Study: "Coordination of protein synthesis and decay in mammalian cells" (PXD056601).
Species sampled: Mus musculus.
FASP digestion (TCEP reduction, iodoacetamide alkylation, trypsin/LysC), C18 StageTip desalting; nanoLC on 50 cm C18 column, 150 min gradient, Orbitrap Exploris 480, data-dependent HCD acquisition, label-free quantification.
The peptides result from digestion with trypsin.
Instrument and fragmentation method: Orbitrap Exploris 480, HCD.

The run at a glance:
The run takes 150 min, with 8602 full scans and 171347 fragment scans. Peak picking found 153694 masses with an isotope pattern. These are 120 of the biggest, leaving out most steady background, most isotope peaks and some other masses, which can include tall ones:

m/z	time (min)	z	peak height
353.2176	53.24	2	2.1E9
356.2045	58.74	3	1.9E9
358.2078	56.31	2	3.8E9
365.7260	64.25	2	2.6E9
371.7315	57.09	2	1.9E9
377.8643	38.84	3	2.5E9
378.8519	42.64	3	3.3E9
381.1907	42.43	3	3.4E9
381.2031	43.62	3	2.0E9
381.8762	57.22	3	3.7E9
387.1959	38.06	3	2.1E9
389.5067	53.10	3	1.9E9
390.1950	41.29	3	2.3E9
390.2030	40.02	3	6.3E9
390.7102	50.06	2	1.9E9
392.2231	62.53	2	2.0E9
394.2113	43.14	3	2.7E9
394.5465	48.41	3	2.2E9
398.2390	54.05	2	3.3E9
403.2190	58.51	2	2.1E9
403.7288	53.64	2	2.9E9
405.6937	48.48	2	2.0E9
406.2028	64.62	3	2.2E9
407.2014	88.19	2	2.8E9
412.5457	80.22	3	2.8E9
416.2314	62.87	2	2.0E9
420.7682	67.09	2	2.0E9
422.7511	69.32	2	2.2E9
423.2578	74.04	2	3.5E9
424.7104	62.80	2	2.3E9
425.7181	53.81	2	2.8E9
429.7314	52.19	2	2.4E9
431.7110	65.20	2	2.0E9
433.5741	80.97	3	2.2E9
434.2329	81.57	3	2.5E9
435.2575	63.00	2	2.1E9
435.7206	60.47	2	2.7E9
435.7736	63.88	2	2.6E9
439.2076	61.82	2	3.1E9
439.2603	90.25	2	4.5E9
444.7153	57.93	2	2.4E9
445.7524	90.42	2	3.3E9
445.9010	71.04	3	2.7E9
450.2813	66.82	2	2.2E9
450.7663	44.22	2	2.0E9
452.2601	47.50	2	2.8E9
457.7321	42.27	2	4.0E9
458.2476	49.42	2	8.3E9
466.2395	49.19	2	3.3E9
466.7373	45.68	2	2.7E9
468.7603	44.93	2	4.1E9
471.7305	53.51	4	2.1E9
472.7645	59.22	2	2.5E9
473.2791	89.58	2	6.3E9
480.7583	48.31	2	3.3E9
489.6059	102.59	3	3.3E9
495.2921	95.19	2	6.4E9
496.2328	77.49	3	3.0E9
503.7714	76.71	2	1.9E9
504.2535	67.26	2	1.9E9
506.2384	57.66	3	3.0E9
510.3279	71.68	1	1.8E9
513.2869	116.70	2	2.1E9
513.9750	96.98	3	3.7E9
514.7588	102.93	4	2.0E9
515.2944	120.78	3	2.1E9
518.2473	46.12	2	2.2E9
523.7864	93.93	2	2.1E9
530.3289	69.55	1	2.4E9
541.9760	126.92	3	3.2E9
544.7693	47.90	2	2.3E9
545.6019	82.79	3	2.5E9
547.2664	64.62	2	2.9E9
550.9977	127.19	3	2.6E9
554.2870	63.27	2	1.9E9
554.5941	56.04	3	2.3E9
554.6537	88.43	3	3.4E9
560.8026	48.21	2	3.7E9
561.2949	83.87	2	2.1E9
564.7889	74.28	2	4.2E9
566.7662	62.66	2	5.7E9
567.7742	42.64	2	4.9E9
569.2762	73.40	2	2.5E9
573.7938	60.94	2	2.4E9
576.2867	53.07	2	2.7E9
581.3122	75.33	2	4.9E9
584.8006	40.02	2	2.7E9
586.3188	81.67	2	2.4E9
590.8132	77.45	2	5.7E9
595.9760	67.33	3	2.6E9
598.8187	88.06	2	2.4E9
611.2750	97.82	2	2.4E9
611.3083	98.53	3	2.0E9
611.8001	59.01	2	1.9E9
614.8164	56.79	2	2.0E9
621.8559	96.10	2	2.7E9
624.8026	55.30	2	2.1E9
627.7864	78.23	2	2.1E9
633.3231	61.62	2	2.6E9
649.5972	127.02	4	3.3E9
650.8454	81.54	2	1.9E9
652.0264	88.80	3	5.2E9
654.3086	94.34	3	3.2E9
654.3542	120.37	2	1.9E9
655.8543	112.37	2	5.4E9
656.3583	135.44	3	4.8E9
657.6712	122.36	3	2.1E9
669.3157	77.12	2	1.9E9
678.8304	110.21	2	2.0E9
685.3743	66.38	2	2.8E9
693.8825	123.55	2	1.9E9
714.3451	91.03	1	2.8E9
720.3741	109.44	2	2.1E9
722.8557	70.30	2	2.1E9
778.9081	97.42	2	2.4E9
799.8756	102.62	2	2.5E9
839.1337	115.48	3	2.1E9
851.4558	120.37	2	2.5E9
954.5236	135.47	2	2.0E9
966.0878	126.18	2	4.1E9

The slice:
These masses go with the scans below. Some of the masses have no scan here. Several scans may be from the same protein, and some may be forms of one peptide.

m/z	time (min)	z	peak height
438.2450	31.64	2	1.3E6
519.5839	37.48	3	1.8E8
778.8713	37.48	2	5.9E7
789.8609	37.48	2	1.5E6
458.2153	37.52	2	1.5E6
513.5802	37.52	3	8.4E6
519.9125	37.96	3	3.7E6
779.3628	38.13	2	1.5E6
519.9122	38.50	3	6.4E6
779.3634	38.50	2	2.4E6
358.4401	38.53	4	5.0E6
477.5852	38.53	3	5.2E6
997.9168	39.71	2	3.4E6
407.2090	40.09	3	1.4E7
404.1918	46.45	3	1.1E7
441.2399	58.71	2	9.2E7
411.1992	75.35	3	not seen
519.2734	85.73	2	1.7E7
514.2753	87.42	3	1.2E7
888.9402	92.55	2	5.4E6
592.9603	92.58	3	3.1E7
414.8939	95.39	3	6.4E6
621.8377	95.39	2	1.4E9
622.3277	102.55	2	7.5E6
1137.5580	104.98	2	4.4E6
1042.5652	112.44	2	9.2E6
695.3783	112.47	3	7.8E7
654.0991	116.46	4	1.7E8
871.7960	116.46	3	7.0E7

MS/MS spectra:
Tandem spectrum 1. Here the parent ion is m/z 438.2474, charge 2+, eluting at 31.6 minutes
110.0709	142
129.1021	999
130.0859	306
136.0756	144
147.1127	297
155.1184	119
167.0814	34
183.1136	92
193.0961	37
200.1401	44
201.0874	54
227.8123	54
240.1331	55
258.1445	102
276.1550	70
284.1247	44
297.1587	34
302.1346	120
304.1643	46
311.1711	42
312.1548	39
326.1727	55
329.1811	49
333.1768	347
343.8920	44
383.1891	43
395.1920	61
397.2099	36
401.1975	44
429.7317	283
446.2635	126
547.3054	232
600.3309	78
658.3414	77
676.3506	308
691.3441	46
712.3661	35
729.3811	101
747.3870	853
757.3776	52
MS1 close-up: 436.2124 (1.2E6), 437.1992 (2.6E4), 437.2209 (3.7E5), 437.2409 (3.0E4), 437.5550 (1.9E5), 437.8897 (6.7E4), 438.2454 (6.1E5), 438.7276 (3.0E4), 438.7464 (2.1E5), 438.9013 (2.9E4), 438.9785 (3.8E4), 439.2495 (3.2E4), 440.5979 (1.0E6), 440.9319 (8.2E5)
Possible sequences:
* KAETIGEK, probability 90%
Annotated peaks:
  147.1127 y(1)
  276.1550 y(2)
  333.1768 y(3)
  446.2635 y(4)
  547.3054 y(5)
  676.3506 y(6)
  747.3870 y(7)
  200.1401 b(2)
  329.1811 b(3)
  600.3309 b(6)
  729.3811 b(7)
  129.1021 y(1)-H2O
  130.0859 y(1)-NH3
  258.1445 y(2)-H2O
  658.3414 y(6)-H2O
  183.1136 b(2)-NH3
  311.1711 b(3)-H2O
  312.1548 b(3)-NH3
  429.7317 parent-NH3 2+
  201.0874 internal AE
  284.1247 internal AET-H2O
  302.1346 internal AET

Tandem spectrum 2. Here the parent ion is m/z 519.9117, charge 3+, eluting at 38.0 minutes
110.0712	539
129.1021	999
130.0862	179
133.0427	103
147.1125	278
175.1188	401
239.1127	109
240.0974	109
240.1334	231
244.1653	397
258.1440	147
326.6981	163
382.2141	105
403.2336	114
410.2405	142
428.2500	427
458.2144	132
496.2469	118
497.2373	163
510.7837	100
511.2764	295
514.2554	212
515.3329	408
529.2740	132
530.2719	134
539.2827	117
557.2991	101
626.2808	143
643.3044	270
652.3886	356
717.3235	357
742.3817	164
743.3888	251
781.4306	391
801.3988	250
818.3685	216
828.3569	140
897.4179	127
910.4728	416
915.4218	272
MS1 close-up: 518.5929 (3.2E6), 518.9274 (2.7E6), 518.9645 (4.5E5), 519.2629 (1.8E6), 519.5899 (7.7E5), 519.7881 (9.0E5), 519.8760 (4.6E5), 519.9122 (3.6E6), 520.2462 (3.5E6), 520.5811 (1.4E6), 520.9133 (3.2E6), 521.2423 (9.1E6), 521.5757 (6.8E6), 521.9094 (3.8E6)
Possible sequences:
* KQ[+0.9840]QQEPTC[+57.0215]EPSPK, probability 65%
* KQQ[+0.9840]QEPTC[+57.0215]EPSPK, probability 15%
* KQQQ[+0.9840]EPTC[+57.0215]EPSPK, probability 15%
Annotated peaks, assuming the first:
  147.1125 y(1)
  244.1653 y(2)
  428.2500 y(4)
  717.3235 y(6)
  818.3685 y(7)
  915.4218 y(8)
  458.2144 y(8) 2+
  258.1440 b(2)
  514.2554 b(4)
  643.3044 b(5)
  129.1021 y(1)-H2O
  130.0862 y(1)-NH3
  410.2405 y(4)-H2O
  539.2827 y(5)-H2O
  897.4179 y(8)-H2O
  240.1334 b(2)-H2O
  496.2469 b(4)-H2O
  497.2373 b(4)-NH3
  626.2808 b(5)-NH3
  133.0427 C(cam) immonium

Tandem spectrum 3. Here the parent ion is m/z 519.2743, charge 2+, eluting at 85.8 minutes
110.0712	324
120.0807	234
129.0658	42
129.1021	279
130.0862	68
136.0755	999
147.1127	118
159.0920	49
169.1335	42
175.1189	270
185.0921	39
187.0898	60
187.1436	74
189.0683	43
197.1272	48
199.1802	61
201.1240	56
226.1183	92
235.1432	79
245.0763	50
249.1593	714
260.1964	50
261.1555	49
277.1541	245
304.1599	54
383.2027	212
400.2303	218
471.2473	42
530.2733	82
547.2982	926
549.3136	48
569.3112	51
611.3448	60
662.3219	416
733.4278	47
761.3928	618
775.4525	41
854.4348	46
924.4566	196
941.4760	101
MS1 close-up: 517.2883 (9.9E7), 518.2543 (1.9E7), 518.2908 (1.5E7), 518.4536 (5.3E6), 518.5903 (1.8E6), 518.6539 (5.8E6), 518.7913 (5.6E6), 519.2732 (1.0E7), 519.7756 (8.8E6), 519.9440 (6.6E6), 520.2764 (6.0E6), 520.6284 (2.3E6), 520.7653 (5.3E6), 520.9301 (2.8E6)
Possible sequences:
* LYVDFPQR, probability 99%
Annotated peaks:
  175.1189 y(1)
  400.2303 y(3)
  547.2982 y(4)
  662.3219 y(5)
  761.3928 y(6)
  924.4566 y(7)
  277.1541 b(2)
  383.2027 y(3)-NH3
  530.2733 y(4)-NH3
  249.1593 a(2)
  226.1183 internal PQ
  120.0807 F immonium
  136.0755 Y immonium

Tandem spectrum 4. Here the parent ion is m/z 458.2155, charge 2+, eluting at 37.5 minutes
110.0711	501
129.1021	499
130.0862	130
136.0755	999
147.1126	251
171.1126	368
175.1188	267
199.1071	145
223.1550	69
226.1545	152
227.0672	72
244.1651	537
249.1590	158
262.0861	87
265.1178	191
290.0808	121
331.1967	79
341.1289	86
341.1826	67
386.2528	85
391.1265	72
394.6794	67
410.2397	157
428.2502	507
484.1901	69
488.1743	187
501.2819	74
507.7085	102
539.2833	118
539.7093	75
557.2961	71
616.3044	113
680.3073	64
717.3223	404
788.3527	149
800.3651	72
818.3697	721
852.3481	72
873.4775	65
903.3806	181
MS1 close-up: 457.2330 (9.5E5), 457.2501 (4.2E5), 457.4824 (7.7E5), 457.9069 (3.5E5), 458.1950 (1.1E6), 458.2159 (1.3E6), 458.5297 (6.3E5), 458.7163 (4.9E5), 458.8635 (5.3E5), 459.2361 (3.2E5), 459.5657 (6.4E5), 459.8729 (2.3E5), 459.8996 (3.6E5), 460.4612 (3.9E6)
Possible sequences:
* PTC[+57.0215]EPSPK, probability 99%
Annotated peaks:
  147.1126 y(1)
  244.1651 y(2)
  331.1967 y(3)
  428.2502 y(4)
  557.2961 y(5)
  717.3223 y(6)
  818.3697 y(7)
  199.1071 b(2)
  129.1021 y(1)-H2O
  130.0862 y(1)-NH3
  226.1545 y(2)-H2O
  410.2397 y(4)-H2O
  539.2833 y(5)-H2O
  800.3651 y(7)-H2O
  341.1289 b(3)-H2O
  171.1126 a(2)
  262.0861 internal TC[+57.0215]
  290.0808 internal C[+57.0215]E
  391.1265 internal TC[+57.0215]E

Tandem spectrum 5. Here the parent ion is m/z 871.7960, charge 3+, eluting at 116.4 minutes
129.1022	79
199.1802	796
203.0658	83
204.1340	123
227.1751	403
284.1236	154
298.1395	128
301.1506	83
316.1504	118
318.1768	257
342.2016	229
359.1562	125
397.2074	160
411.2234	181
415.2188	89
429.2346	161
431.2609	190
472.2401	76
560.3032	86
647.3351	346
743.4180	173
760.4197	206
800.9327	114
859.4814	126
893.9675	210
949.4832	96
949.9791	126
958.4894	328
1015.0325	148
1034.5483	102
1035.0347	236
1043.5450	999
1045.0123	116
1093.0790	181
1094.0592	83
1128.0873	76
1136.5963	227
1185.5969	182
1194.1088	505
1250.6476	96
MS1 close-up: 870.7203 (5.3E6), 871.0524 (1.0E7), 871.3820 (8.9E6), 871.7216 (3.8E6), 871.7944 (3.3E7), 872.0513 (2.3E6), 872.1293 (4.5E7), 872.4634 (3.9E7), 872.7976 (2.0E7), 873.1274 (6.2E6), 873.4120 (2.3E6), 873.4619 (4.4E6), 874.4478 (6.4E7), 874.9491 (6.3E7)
Possible sequences:
* ILDSVGIEADDDRLNKVISELNGK, probability 99%
Annotated peaks:
  204.1340 y(2)
  318.1768 y(3)
  431.2609 y(4)
  560.3032 y(5)
  647.3351 y(6)
  760.4197 y(7)
  859.4814 y(8)
  743.4180 y(13) 2+
  800.9327 y(14) 2+
  893.9675 y(16) 2+
  958.4894 y(17) 2+
  1015.0325 y(18) 2+
  1043.5450 y(19) 2+
  1093.0790 y(20) 2+
  1136.5963 y(21) 2+
  1194.1088 y(22) 2+
  1250.6476 y(23) 2+
  227.1751 b(2)
  342.2016 b(3)
  429.2346 b(4)
  129.1022 y(1)-H2O
  301.1506 y(3)-NH3
  949.4832 y(17)-H2O 2+
  949.9791 y(17)-NH3 2+
  1035.0347 y(19)-NH3 2+
  1128.0873 y(21)-NH3 2+
  1185.5969 y(22)-NH3 2+
  411.2234 b(4)-H2O
  199.1802 a(2)
  203.0658 internal DS
  298.1395 internal LDS-H2O
  316.1504 internal LDS
  359.1562 internal DSVG
  415.2188 internal LDSV

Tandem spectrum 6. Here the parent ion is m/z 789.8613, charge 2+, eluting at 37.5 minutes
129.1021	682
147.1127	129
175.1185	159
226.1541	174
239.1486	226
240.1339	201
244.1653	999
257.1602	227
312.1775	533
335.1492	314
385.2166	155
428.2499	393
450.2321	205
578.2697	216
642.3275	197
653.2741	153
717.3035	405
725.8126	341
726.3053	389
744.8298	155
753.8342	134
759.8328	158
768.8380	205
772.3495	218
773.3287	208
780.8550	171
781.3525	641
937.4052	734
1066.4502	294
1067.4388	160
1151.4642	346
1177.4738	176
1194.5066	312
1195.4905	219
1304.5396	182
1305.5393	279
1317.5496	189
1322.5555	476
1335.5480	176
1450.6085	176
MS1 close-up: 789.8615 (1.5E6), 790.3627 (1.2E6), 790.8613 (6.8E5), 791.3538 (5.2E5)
Relative to scan 4, the neutral mass is about 663.29 Da heavier. Shared peaks include that scan's y(1), y(2) and y(4).
Possible sequences:
* KQQQEPTC[+57.0215]EPSPK with a sodium ion in place of a proton (+21.982 Da); the site is not settled, probability 90%
Annotated peaks:
  147.1127 y(1)
  244.1653 y(2)
  428.2499 y(4)
  937.4052 y(8)
  1066.4502 y(9)
  1194.5066 y(10)
  1322.5555 y(11)
  1450.6085 y(12)
  725.8126 y(12) 2+
  257.1602 b(2)
  385.2166 b(3)
  642.3275 b(5)
  1151.4642 b(9)
  1335.5480 b(11)
  129.1021 y(1)-H2O
  226.1541 y(2)-H2O
  1177.4738 y(10)-NH3
  1304.5396 y(11)-H2O
  1305.5393 y(11)-NH3
  653.2741 y(11)-NH3 2+
  717.3035 y(12)-NH3 2+
  239.1486 b(2)-H2O
  240.1339 b(2)-NH3
  1317.5496 b(11)-H2O
  780.8550 parent-H2O 2+
  781.3525 parent-NH3 2+

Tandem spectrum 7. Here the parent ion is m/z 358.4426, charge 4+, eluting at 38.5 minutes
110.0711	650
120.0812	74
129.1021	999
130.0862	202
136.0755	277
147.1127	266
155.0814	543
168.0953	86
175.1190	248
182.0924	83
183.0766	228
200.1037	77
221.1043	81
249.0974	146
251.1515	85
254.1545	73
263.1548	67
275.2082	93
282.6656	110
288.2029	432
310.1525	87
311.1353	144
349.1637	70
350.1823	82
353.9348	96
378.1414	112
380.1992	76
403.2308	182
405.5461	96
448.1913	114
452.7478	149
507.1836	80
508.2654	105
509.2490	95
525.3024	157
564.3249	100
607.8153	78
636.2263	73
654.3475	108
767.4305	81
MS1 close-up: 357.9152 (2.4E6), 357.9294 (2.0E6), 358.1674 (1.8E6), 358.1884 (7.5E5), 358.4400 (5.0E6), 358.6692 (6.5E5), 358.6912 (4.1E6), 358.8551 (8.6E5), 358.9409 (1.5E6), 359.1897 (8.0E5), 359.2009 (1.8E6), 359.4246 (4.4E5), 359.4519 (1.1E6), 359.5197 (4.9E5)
Possible sequences:
* QAQAQHLESYKK, probability 90%
Annotated peaks:
  147.1127 y(1)
  275.2082 y(2)
  525.3024 y(4)
  263.1548 y(4) 2+
  654.3475 y(5)
  767.4305 y(6)
  452.7478 y(7) 2+
  200.1037 b(2)
  129.1021 y(1)-H2O
  130.0862 y(1)-NH3
  508.2654 y(8)-NH3 2+
  607.8153 y(10)-NH3 2+
  182.0924 b(2)-H2O
  183.0766 b(2)-NH3
  310.1525 b(3)-H2O
  311.1353 b(3)-NH3
  509.2490 b(5)-H2O
  380.1992 b(7)-H2O 2+
  353.9348 parent-H2O 4+
  251.1515 internal HL
  110.0711 H immonium
  136.0755 Y immonium

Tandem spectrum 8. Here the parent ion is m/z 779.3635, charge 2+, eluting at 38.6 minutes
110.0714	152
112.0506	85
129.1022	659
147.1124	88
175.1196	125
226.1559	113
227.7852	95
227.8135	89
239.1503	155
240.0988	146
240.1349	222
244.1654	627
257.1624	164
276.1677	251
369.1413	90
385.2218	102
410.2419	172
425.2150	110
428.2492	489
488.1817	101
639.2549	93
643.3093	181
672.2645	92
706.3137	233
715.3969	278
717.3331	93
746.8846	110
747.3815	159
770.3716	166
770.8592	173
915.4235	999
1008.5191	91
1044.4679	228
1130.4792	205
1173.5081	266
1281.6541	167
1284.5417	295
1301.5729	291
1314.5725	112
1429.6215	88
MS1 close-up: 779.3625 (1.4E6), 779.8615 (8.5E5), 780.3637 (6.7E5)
Against scan 6, the neutral mass is about 21.00 Da lighter. Recurring here: scan 6's b(2), b(3), y(1), y(2) and y(4). Shifted by that mass: scan 6's b(9) to 1130.4792, b(11) to 1314.5725, y(10) to 1173.5081, y(11) to 1301.5729, y(12) to 1429.6215.
Possible sequences:
* KQQQ[+0.9840]EPTC[+57.0215]EPSPK, probability 99%
Annotated peaks:
  147.1124 y(1)
  244.1654 y(2)
  428.2492 y(4)
  717.3331 y(6)
  915.4235 y(8)
  1044.4679 y(9)
  1173.5081 y(10)
  1301.5729 y(11)
  1429.6215 y(12)
  257.1624 b(2)
  385.2218 b(3)
  643.3093 b(5)
  1130.4792 b(9)
  1314.5725 b(11)
  706.3137 b(12) 2+
  129.1022 y(1)-H2O
  226.1559 y(2)-H2O
  410.2419 y(4)-H2O
  1284.5417 y(11)-NH3
  239.1503 b(2)-H2O
  240.1349 b(2)-NH3
  770.3716 parent-H2O 2+
  770.8592 parent-NH3 2+
  488.1817 internal EPTC[+57.0215]
  672.2645 internal PTC[+57.0215]EPS

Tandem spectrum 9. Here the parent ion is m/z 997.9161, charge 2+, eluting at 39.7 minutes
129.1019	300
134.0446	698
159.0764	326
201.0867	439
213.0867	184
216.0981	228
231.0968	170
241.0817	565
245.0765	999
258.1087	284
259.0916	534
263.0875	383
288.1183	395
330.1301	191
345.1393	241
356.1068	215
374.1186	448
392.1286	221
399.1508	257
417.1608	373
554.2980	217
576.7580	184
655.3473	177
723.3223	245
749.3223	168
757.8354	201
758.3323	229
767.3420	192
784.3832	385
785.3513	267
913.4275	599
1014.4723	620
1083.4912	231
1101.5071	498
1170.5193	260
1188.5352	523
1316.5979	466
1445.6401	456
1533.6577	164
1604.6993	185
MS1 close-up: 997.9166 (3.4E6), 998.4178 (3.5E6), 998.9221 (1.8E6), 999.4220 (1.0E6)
Possible sequences:
* KPAQETEETSSQESAEED, probability 99%
Annotated peaks:
  134.0446 y(1)
  263.0875 y(2)
  392.1286 y(3)
  554.2980 b(5)
  655.3473 b(6)
  784.3832 b(7)
  913.4275 b(8)
  1014.4723 b(9)
  1101.5071 b(10)
  1188.5352 b(11)
  1316.5979 b(12)
  1445.6401 b(13)
  723.3223 b(13) 2+
  245.0765 y(2)-H2O
  374.1186 y(3)-H2O
  1083.4912 b(10)-H2O
  1170.5193 b(11)-H2O
  757.8354 b(14)-H2O 2+
  758.3323 b(14)-NH3 2+
  159.0764 internal SA
  201.0867 internal AE
  213.0867 internal ET-H2O
  216.0981 internal SQ
  231.0968 internal ET
  241.0817 internal EE-H2O
  258.1087 internal QE
  259.0916 internal EE
  288.1183 internal ESA
  330.1301 internal AEE
  345.1393 internal SQE
  417.1608 internal ESAE

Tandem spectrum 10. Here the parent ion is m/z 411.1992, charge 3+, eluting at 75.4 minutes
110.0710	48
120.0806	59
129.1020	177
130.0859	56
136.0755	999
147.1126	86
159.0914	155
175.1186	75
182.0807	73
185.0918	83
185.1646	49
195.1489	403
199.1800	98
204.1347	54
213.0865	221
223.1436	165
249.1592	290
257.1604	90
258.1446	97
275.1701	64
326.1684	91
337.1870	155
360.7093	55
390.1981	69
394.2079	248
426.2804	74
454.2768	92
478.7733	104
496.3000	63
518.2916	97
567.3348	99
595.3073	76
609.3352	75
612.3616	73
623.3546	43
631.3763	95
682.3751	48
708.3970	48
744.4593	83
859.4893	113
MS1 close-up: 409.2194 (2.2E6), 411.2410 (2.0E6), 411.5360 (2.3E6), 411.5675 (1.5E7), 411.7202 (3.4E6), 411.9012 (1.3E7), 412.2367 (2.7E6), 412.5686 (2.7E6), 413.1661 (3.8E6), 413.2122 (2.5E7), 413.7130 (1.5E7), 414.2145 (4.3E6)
Possible sequences:
* YEDAWAALHR, probability 90%
Annotated peaks:
  175.1186 y(1)
  496.3000 y(4)
  567.3348 y(5)
  110.0710 H immonium
  136.0755 Y immonium
  159.0914 W immonium

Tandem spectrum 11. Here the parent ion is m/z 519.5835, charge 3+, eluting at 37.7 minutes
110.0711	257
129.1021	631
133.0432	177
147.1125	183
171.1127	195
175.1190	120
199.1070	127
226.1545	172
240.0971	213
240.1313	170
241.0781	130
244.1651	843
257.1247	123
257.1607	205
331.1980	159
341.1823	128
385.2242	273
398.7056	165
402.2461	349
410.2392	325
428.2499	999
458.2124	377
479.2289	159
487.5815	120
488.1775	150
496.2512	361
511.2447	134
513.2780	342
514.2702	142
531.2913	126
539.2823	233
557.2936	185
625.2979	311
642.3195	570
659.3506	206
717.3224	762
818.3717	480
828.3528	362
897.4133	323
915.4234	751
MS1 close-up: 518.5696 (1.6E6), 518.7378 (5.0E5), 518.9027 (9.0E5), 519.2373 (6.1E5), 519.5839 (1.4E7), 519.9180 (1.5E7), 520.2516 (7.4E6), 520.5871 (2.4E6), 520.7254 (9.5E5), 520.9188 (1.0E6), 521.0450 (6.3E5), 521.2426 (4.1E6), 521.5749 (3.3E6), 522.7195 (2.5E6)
Against scan 8, the neutral mass is about 0.98 Da lighter. The peaks in common include scan 8's b(2), y(1), y(2), y(4), y(6) and y(8). Moved by the same mass: scan 8's b(5) to 642.3195.
Possible sequences:
* KQQQEPTC[+57.0215]EPSPK, probability 99%
Annotated peaks:
  147.1125 y(1)
  244.1651 y(2)
  331.1980 y(3)
  428.2499 y(4)
  557.2936 y(5)
  717.3224 y(6)
  818.3717 y(7)
  915.4234 y(8)
  458.2124 y(8) 2+
  257.1607 b(2)
  513.2780 b(4)
  642.3195 b(5)
  129.1021 y(1)-H2O
  226.1545 y(2)-H2O
  410.2392 y(4)-H2O
  539.2823 y(5)-H2O
  897.4133 y(8)-H2O
  240.1313 b(2)-NH3
  496.2512 b(4)-NH3
  625.2979 b(5)-NH3
  171.1127 internal PT-CO
  199.1070 internal PT
  257.1247 internal QQ
  488.1775 internal EPTC[+57.0215]
  133.0432 C(cam) immonium

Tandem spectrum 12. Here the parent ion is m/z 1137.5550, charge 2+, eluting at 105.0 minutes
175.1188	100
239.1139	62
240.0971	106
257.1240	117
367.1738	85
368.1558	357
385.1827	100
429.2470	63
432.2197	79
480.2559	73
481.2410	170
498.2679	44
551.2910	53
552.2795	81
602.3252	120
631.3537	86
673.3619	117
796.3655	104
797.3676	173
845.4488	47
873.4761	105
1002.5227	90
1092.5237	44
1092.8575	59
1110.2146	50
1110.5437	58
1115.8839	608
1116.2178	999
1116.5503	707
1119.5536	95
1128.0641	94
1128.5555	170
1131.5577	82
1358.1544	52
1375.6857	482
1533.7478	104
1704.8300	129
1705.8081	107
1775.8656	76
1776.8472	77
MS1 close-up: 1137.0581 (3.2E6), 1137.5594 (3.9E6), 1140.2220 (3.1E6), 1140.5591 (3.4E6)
Possible sequences:
* QQQLAGN[+0.9840]GTPFEESLAGLQER, probability 75%
* QQQLAGNGTPFEESLAGLQER picked at isotope +1, probability 15%
Annotated peaks, assuming the first:
  175.1188 y(1)
  432.2197 y(3)
  602.3252 y(5)
  673.3619 y(6)
  873.4761 y(8)
  1002.5227 y(9)
  1131.5577 y(10)
  1375.6857 y(12)
  1533.7478 y(14)
  1705.8081 y(16)
  1776.8472 y(17)
  257.1240 b(2)
  385.1827 b(3)
  498.2679 b(4)
  239.1139 b(2)-H2O
  240.0971 b(2)-NH3
  367.1738 b(3)-H2O
  368.1558 b(3)-NH3
  480.2559 b(4)-H2O
  481.2410 b(4)-NH3
  551.2910 b(5)-H2O
  552.2795 b(5)-NH3
  1128.5555 parent-H2O 2+

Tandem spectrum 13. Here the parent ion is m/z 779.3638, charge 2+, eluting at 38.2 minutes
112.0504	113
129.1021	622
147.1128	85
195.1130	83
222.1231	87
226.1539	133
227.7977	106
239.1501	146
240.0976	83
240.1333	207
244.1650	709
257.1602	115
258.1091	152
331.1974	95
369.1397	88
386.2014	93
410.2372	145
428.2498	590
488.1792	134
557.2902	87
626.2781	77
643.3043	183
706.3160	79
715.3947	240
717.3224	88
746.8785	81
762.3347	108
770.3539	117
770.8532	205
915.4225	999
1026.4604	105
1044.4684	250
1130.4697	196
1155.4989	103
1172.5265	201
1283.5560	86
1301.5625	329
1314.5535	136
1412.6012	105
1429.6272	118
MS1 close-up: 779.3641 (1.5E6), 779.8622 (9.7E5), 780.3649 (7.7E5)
Same precursor as scan 8 and at about the same time. A modification may sit on another residue here, which would move the fragments between the two sites. Recurring here: that scan's y(1), y(2), y(4), y(6), y(8), y(9), y(11) and y(12).
Possible sequences:
* KQQ[+0.9840]QEPTC[+57.0215]EPSPK, probability 99%
Annotated peaks:
  147.1128 y(1)
  244.1650 y(2)
  331.1974 y(3)
  428.2498 y(4)
  557.2902 y(5)
  717.3224 y(6)
  915.4225 y(8)
  1044.4684 y(9)
  1172.5265 y(10)
  1301.5625 y(11)
  1429.6272 y(12)
  257.1602 b(2)
  386.2014 b(3)
  643.3043 b(5)
  1130.4697 b(9)
  1314.5535 b(11)
  706.3160 b(12) 2+
  129.1021 y(1)-H2O
  226.1539 y(2)-H2O
  410.2372 y(4)-H2O
  1026.4604 y(9)-H2O
  1155.4989 y(10)-NH3
  1283.5560 y(11)-H2O
  1412.6012 y(12)-NH3
  239.1501 b(2)-H2O
  240.1333 b(2)-NH3
  626.2781 b(5)-NH3
  770.3539 parent-H2O 2+
  770.8532 parent-NH3 2+
  258.1091 internal QQ[+0.9840]
  488.1792 internal EPTC[+57.0215]

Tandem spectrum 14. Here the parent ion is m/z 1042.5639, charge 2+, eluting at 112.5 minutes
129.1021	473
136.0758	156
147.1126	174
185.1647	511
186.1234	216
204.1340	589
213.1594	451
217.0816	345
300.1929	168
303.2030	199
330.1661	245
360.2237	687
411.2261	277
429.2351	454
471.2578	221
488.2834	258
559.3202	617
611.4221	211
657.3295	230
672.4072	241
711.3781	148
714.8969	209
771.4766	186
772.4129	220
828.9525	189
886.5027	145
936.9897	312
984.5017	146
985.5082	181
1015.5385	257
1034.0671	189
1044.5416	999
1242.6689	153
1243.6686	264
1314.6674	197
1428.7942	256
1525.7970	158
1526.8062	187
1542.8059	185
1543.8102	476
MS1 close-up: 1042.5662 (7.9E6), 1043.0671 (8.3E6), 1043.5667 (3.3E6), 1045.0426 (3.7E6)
Possible sequences:
* VISELN[+0.9840]GKNIEDVIAQGVGK, probability 75%
* VISELNGKN[+0.9840]IEDVIAQGVGK, probability 15%
Annotated peaks, assuming the first:
  147.1126 y(1)
  204.1340 y(2)
  303.2030 y(3)
  360.2237 y(4)
  488.2834 y(5)
  559.3202 y(6)
  672.4072 y(7)
  771.4766 y(8)
  886.5027 y(9)
  1015.5385 y(10)
  1242.6689 y(12)
  1542.8059 y(15)
  213.1594 b(2)
  300.1929 b(3)
  429.2351 b(4)
  657.3295 b(12) 2+
  1525.7970 b(14)
  129.1021 y(1)-H2O
  186.1234 y(2)-H2O
  471.2578 y(5)-NH3
  411.2261 b(4)-H2O
  185.1647 a(2)
  217.0816 internal SE
  330.1661 internal ISE
  1526.8062 b(14) isotope

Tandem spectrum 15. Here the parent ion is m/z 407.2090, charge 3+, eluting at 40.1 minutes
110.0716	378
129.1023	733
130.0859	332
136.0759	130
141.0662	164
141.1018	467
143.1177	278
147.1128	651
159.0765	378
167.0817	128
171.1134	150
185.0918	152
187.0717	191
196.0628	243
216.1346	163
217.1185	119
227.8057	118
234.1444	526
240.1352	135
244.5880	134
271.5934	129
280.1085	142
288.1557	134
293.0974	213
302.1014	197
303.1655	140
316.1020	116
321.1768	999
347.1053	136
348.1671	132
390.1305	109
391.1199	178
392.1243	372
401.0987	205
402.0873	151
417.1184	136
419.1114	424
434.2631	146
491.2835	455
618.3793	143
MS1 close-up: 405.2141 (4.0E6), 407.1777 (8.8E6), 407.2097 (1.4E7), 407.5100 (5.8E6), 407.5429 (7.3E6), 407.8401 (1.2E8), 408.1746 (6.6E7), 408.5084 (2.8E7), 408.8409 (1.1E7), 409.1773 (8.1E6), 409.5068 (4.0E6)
Possible sequences:
* ADDASAATIEKK, probability 90%
Annotated peaks:
  147.1128 y(1)
  618.3793 y(5)
  187.0717 b(2)
  302.1014 b(3)
  129.1023 y(1)-H2O
  130.0859 y(1)-NH3
  159.0765 a(2)

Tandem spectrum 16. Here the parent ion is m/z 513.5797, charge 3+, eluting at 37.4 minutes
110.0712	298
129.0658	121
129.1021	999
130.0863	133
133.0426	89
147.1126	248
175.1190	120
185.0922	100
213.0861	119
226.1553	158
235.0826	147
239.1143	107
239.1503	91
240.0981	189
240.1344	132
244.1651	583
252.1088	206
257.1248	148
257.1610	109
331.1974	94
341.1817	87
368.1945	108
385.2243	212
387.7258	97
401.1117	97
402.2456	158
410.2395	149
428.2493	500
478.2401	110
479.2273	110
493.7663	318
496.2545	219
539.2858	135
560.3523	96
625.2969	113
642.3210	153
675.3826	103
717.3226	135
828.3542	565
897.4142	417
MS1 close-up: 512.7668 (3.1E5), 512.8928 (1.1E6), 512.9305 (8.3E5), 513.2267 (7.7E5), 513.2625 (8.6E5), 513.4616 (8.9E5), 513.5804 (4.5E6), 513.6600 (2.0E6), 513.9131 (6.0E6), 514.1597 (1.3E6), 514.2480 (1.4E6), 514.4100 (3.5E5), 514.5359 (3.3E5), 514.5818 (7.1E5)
Compared with scan 11, this peptide measures about 18.01 Da lighter. The peaks in common include that scan's b(2), b(5), y(1), y(2), y(3), y(4) and y(6). Shifted by that mass: scan 11's y(8) to 897.4142.
Possible sequences:
* KQQQEPT[-18.0106]C[+57.0215]EPSPK, probability 85%
Annotated peaks:
  147.1126 y(1)
  244.1651 y(2)
  331.1974 y(3)
  428.2493 y(4)
  717.3226 y(6)
  897.4142 y(8)
  257.1610 b(2)
  642.3210 b(5)
  129.1021 y(1)-H2O
  130.0863 y(1)-NH3
  226.1553 y(2)-H2O
  410.2395 y(4)-H2O
  539.2858 y(5)-H2O
  239.1503 b(2)-H2O
  240.1344 b(2)-NH3
  368.1945 b(3)-NH3
  496.2545 b(4)-NH3
  625.2969 b(5)-NH3
  185.0922 internal PS
  257.1248 internal QQ
  133.0426 C(cam) immonium

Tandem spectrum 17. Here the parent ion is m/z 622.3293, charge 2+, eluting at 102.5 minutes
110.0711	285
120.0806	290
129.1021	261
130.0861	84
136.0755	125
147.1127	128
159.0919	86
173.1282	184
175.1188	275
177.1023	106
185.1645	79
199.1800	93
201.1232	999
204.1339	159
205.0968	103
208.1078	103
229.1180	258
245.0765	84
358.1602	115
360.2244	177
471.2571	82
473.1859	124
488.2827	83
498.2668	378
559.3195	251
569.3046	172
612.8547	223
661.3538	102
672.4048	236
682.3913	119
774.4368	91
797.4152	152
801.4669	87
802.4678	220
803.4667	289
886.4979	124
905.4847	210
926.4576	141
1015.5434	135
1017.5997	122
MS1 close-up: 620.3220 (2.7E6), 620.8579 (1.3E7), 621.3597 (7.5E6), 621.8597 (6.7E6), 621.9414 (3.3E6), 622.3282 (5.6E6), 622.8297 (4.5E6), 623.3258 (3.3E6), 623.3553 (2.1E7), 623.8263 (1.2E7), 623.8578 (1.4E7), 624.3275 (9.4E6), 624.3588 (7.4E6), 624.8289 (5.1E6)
Possible sequences:
* N[+0.9840]IEDVIAQGVGK, probability 98%
Annotated peaks:
  147.1127 y(1)
  204.1339 y(2)
  360.2244 y(4)
  488.2827 y(5)
  559.3195 y(6)
  672.4048 y(7)
  886.4979 y(9)
  1015.5434 y(10)
  229.1180 b(2)
  358.1602 b(3)
  473.1859 b(4)
  129.1021 y(1)-H2O
  130.0861 y(1)-NH3
  471.2571 y(5)-NH3
  201.1232 a(2)
  245.0765 internal ED

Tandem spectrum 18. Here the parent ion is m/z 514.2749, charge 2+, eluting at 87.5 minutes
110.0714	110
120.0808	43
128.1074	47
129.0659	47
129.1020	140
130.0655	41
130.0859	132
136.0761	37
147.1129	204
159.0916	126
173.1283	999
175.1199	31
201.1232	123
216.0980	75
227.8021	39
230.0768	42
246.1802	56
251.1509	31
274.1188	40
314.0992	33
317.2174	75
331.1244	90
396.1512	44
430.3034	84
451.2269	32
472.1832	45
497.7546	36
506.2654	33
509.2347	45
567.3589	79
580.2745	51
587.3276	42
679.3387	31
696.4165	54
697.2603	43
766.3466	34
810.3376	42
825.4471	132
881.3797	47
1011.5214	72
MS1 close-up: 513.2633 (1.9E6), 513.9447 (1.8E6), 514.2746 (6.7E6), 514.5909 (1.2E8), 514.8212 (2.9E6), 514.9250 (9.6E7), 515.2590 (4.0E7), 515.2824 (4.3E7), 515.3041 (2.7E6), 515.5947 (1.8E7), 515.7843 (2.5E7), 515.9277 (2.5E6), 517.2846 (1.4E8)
Possible sequences: none found
Seems to contain ions of: SLTNDWEEHLAVK/3 at m/z 514.59, with y(1) 147.1129, b(2) 201.1232, y(2) 246.1802, y(3) 317.2174, y(4) 430.3034, y(5) 567.3589, y(7) 825.4471, y(8) 1011.5214

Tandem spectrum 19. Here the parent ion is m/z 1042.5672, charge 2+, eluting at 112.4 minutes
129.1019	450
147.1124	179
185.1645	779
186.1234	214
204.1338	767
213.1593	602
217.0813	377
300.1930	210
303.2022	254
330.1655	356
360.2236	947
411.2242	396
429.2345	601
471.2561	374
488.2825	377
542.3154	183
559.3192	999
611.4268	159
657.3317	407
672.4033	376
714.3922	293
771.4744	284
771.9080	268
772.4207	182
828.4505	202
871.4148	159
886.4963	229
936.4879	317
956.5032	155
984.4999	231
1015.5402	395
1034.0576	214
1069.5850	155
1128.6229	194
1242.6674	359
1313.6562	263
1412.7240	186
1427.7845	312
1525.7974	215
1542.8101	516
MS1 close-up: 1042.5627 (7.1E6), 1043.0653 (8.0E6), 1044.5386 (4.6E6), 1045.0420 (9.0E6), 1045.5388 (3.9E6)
Relative to scan 17, the neutral mass is about 840.48 Da heavier. The peaks in common include that scan's y(1), y(2), y(4), y(5), y(6), y(7), y(9) and y(10). Shifted by that mass: that scan's b(2) to 1069.5850 (b(10) here), b(4) to 1313.6562 (b(12) here).
Possible sequences:
* VISELN[+0.9840]GKNIEDVIAQGVGK, probability 99%
Annotated peaks:
  147.1124 y(1)
  204.1338 y(2)
  303.2022 y(3)
  360.2236 y(4)
  488.2825 y(5)
  559.3192 y(6)
  672.4033 y(7)
  771.4744 y(8)
  886.4963 y(9)
  1015.5402 y(10)
  1128.6229 y(11)
  1242.6674 y(12)
  1427.7845 y(14)
  714.3922 y(14) 2+
  1542.8101 y(15)
  771.9080 y(15) 2+
  828.4505 y(16) 2+
  936.4879 y(18) 2+
  213.1593 b(2)
  300.1930 b(3)
  429.2345 b(4)
  542.3154 b(5)
  956.5032 b(9)
  1069.5850 b(10)
  1313.6562 b(12)
  657.3317 b(12) 2+
  1412.7240 b(13)
  1525.7974 b(14)
  129.1019 y(1)-H2O
  186.1234 y(2)-H2O
  471.2561 y(5)-NH3
  411.2242 b(4)-H2O
  185.1645 a(2)
  1034.0576 parent-NH3 2+
  217.0813 internal SE
  330.1655 internal ISE

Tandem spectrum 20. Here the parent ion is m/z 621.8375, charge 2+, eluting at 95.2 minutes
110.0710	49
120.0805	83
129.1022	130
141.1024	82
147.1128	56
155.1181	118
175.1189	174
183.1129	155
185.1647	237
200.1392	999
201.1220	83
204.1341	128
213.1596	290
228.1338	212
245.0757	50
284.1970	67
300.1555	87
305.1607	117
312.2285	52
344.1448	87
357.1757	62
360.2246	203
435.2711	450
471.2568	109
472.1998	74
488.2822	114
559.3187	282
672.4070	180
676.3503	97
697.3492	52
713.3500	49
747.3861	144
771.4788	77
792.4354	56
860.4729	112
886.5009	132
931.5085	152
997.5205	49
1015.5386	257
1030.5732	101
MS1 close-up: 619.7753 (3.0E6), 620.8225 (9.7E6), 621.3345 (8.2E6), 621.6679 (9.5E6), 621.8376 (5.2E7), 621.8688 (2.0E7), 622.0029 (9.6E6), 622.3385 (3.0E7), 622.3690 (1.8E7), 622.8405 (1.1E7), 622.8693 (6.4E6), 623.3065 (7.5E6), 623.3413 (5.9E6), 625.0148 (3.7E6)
Relative to scan 17, this peptide measures about 0.98 Da lighter. Shared peaks include that scan's y(1), y(2), y(4), y(5), y(6), y(7), y(9) and y(10). Shifted by that mass: that scan's b(2) to 228.1338, b(3) to 357.1757, b(4) to 472.1998.
Possible sequences:
* NIEDVIAQGVGK, probability 99%
Annotated peaks:
  147.1128 y(1)
  204.1341 y(2)
  360.2246 y(4)
  488.2822 y(5)
  559.3187 y(6)
  672.4070 y(7)
  771.4788 y(8)
  886.5009 y(9)
  1015.5386 y(10)
  228.1338 b(2)
  357.1757 b(3)
  472.1998 b(4)
  129.1022 y(1)-H2O
  471.2568 y(5)-NH3
  997.5205 y(10)-H2O
  200.1392 a(2)
  185.1647 internal VI-CO
  213.1596 internal VI
  245.0757 internal ED
  284.1970 internal VIA
  344.1448 internal EDV

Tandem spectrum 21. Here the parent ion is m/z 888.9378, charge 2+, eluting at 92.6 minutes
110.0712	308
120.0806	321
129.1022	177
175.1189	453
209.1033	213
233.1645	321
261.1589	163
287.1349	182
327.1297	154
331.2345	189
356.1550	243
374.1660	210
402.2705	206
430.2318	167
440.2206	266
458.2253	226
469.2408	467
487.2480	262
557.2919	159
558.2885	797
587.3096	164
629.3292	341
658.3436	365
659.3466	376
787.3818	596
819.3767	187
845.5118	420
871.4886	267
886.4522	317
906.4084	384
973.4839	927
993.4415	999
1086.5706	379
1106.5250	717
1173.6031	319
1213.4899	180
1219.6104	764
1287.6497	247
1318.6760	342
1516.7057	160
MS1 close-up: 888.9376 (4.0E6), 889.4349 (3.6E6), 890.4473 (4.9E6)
Possible sequences:
* IFNDNSLSVEAFQHR, probability 99%
Annotated peaks:
  175.1189 y(1)
  587.3096 y(4)
  658.3436 y(5)
  787.3818 y(6)
  886.4522 y(7)
  973.4839 y(8)
  487.2480 y(8) 2+
  1086.5706 y(9)
  1173.6031 y(10)
  1287.6497 y(11)
  1516.7057 y(13)
  261.1589 b(2)
  233.1645 a(2)
  110.0712 H immonium
  120.0806 F immonium

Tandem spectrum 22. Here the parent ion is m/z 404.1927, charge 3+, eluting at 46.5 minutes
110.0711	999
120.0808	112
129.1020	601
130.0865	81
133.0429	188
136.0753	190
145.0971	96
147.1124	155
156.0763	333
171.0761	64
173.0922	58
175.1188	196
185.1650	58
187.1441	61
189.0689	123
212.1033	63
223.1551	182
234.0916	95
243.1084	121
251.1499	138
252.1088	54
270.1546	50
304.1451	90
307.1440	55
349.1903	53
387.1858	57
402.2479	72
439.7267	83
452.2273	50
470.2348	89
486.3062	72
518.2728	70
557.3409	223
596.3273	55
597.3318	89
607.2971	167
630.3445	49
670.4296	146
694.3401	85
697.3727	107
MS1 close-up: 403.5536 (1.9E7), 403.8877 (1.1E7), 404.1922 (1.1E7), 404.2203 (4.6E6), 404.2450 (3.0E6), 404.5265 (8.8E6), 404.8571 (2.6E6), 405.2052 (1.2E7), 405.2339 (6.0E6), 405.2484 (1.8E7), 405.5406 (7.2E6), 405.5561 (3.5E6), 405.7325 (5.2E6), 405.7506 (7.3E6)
Possible sequences:
* C[+57.0215]TAGTLHNLSH, probability 99%
Annotated peaks:
  156.0763 y(1)
  243.1084 y(2)
  470.2348 y(4)
  607.2971 y(5)
  439.7267 y(8) 2+
  452.2273 y(4)-H2O
  133.0429 a(1)
  234.0916 a(2)
  110.0711 H immonium

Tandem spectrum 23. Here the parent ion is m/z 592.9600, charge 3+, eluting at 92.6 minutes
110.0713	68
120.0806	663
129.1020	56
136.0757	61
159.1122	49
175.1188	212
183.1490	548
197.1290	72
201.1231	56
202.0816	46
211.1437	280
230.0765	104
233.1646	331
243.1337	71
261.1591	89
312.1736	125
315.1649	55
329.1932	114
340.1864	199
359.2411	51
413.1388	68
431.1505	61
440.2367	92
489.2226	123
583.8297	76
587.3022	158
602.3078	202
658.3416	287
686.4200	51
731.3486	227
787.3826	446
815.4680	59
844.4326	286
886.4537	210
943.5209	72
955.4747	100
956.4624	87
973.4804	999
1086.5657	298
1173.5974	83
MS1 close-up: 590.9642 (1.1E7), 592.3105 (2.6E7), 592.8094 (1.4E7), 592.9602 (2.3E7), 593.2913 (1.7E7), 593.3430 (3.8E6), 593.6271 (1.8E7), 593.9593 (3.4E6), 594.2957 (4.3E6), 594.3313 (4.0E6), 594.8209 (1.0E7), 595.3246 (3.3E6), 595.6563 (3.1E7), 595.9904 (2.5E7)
The same neutral mass as scan 21, in a different charge state and at about the same time. Shared peaks include that scan's y(1), y(4), y(5), y(6), y(7), y(8), y(9) and y(10).
Possible sequences:
* IFNDNSLSVEAFQHR, probability 99%
Annotated peaks:
  175.1188 y(1)
  312.1736 y(2)
  440.2367 y(3)
  587.3022 y(4)
  658.3416 y(5)
  787.3826 y(6)
  886.4537 y(7)
  973.4804 y(8)
  1086.5657 y(9)
  1173.5974 y(10)
  261.1591 b(2)
  955.4747 y(8)-H2O
  956.4624 y(8)-NH3
  233.1646 a(2)
  201.1231 internal SL
  202.0816 internal NS
  230.0765 internal ND
  315.1649 internal NSL
  431.1505 internal NDNS
  110.0713 H immonium
  120.0806 F immonium
Probable second peptide in the scan: PLELELC[+57.0215]PGR/2 at m/z 592.31, with b(2) 211.1437, y(3) 329.1932, b(3) 340.1864, y(4) 489.2226, y(5) 602.3078, y(6) 731.3486, y(7) 844.4326

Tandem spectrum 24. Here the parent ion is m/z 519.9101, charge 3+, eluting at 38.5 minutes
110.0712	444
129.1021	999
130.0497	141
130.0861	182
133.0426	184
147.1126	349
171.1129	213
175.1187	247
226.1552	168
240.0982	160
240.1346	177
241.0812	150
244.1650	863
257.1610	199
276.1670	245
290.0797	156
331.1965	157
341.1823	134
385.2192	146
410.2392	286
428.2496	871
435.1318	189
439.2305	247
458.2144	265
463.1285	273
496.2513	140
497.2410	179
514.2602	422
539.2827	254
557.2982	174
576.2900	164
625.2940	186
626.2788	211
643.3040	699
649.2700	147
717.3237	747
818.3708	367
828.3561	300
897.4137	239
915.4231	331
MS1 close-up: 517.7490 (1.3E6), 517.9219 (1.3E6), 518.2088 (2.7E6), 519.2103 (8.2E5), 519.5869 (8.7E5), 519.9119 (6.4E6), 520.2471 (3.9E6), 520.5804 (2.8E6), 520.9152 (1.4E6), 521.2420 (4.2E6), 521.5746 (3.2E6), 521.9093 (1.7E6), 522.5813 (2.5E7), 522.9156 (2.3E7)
The same neutral mass as scan 8, at another charge and at about the same time. Shared peaks include scan 8's b(2), b(3), b(5), y(1), y(2), y(4), y(6) and y(8).
Possible sequences:
* KQQQ[+0.9840]EPTC[+57.0215]EPSPK, probability 85%
* KQQ[+0.9840]QEPTC[+57.0215]EPSPK, probability 10%
Annotated peaks, assuming the first:
  147.1126 y(1)
  244.1650 y(2)
  331.1965 y(3)
  428.2496 y(4)
  557.2982 y(5)
  717.3237 y(6)
  818.3708 y(7)
  915.4231 y(8)
  458.2144 y(8) 2+
  257.1610 b(2)
  385.2192 b(3)
  514.2602 b(4)
  643.3040 b(5)
  129.1021 y(1)-H2O
  130.0861 y(1)-NH3
  226.1552 y(2)-H2O
  410.2392 y(4)-H2O
  539.2827 y(5)-H2O
  897.4137 y(8)-H2O
  240.1346 b(2)-NH3
  496.2513 b(4)-H2O
  625.2940 b(5)-H2O
  626.2788 b(5)-NH3
  649.2700 b(11)-NH3 2+
  290.0797 internal C[+57.0215]E
  133.0426 C(cam) immonium

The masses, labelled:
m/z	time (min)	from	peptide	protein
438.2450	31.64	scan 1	KAETIGEK	Hmga2
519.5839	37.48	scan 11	KQQQEPTC[+57.0215]EPSPK	Hmga2
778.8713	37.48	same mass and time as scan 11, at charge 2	KQQQEPTC[+57.0215]EPSPK	Hmga2
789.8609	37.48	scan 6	KQQQEPTC[+57.0215]EPSPK, carrying a sodium ion in place of a proton (+21.982 Da) at an undetermined site	Hmga2
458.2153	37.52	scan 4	PTC[+57.0215]EPSPK	Hmga2
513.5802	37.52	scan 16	KQQQEPT[-18.0106]C[+57.0215]EPSPK	Hmga2
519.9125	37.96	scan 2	KQ[+0.9840]QQEPTC[+57.0215]EPSPK (site uncertain)	Hmga2
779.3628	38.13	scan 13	KQQ[+0.9840]QEPTC[+57.0215]EPSPK	Hmga2
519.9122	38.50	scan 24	KQQQ[+0.9840]EPTC[+57.0215]EPSPK (site uncertain)	Hmga2
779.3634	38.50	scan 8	KQQQ[+0.9840]EPTC[+57.0215]EPSPK	Hmga2
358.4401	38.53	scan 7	QAQAQHLESYKK	Dtnbp1
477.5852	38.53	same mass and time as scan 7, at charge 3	QAQAQHLESYKK	Dtnbp1
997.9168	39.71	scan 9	KPAQETEETSSQESAEED	Hmga2
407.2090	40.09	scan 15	ADDASAATIEKK	Wbp11
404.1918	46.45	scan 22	C[+57.0215]TAGTLHNLSH	Ctnnb1
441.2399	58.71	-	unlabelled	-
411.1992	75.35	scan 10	YEDAWAALHR	Dtnbp1
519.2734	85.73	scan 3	LYVDFPQR	Stat6
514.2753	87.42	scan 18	unlabelled	-
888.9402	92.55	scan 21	IFNDNSLSVEAFQHR	Stat6
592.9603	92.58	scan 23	IFNDNSLSVEAFQHR	Stat6
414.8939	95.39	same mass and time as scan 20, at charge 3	NIEDVIAQGVGK	Rplp2
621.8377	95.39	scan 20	NIEDVIAQGVGK	Rplp2
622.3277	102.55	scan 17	N[+0.9840]IEDVIAQGVGK	Rplp2
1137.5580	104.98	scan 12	QQQLAGN[+0.9840]GTPFEESLAGLQER (uncertain)	Stat6
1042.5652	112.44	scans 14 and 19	VISELN[+0.9840]GKNIEDVIAQGVGK	Rplp2
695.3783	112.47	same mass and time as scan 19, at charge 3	VISELN[+0.9840]GKNIEDVIAQGVGK	Rplp2
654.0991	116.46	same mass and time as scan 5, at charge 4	ILDSVGIEADDDRLNKVISELNGK	Rplp2
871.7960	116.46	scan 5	ILDSVGIEADDDRLNKVISELNGK	Rplp2

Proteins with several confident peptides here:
- Scans 1, 2, 4, 6, 8, 9, 11, 13, 16 and 24: 4 peptides of High mobility group protein HMGI-C (Hmga2, P52927). These scans cover residues 34-46, 67-74 and 91-108 of its 108 residues.
- Scans 3, 12, 21 and 23: 3 peptides of Signal transducer and transcription activator 6 (Stat6, P52633). These scans cover residues 18-25, 207-227 and 481-495 of its 837 residues.
- Scans 5, 14, 17, 19 and 20: 3 peptides of Large ribosomal subunit protein P2 (Rplp2, P99027). These scans cover residues 26-61 of its 115 residues.
- Scans 7 and 10: 2 peptides of Dysbindin (Dtnbp1, Q91WZ8). These scans cover residues 55-64 and 149-160 of its 352 residues.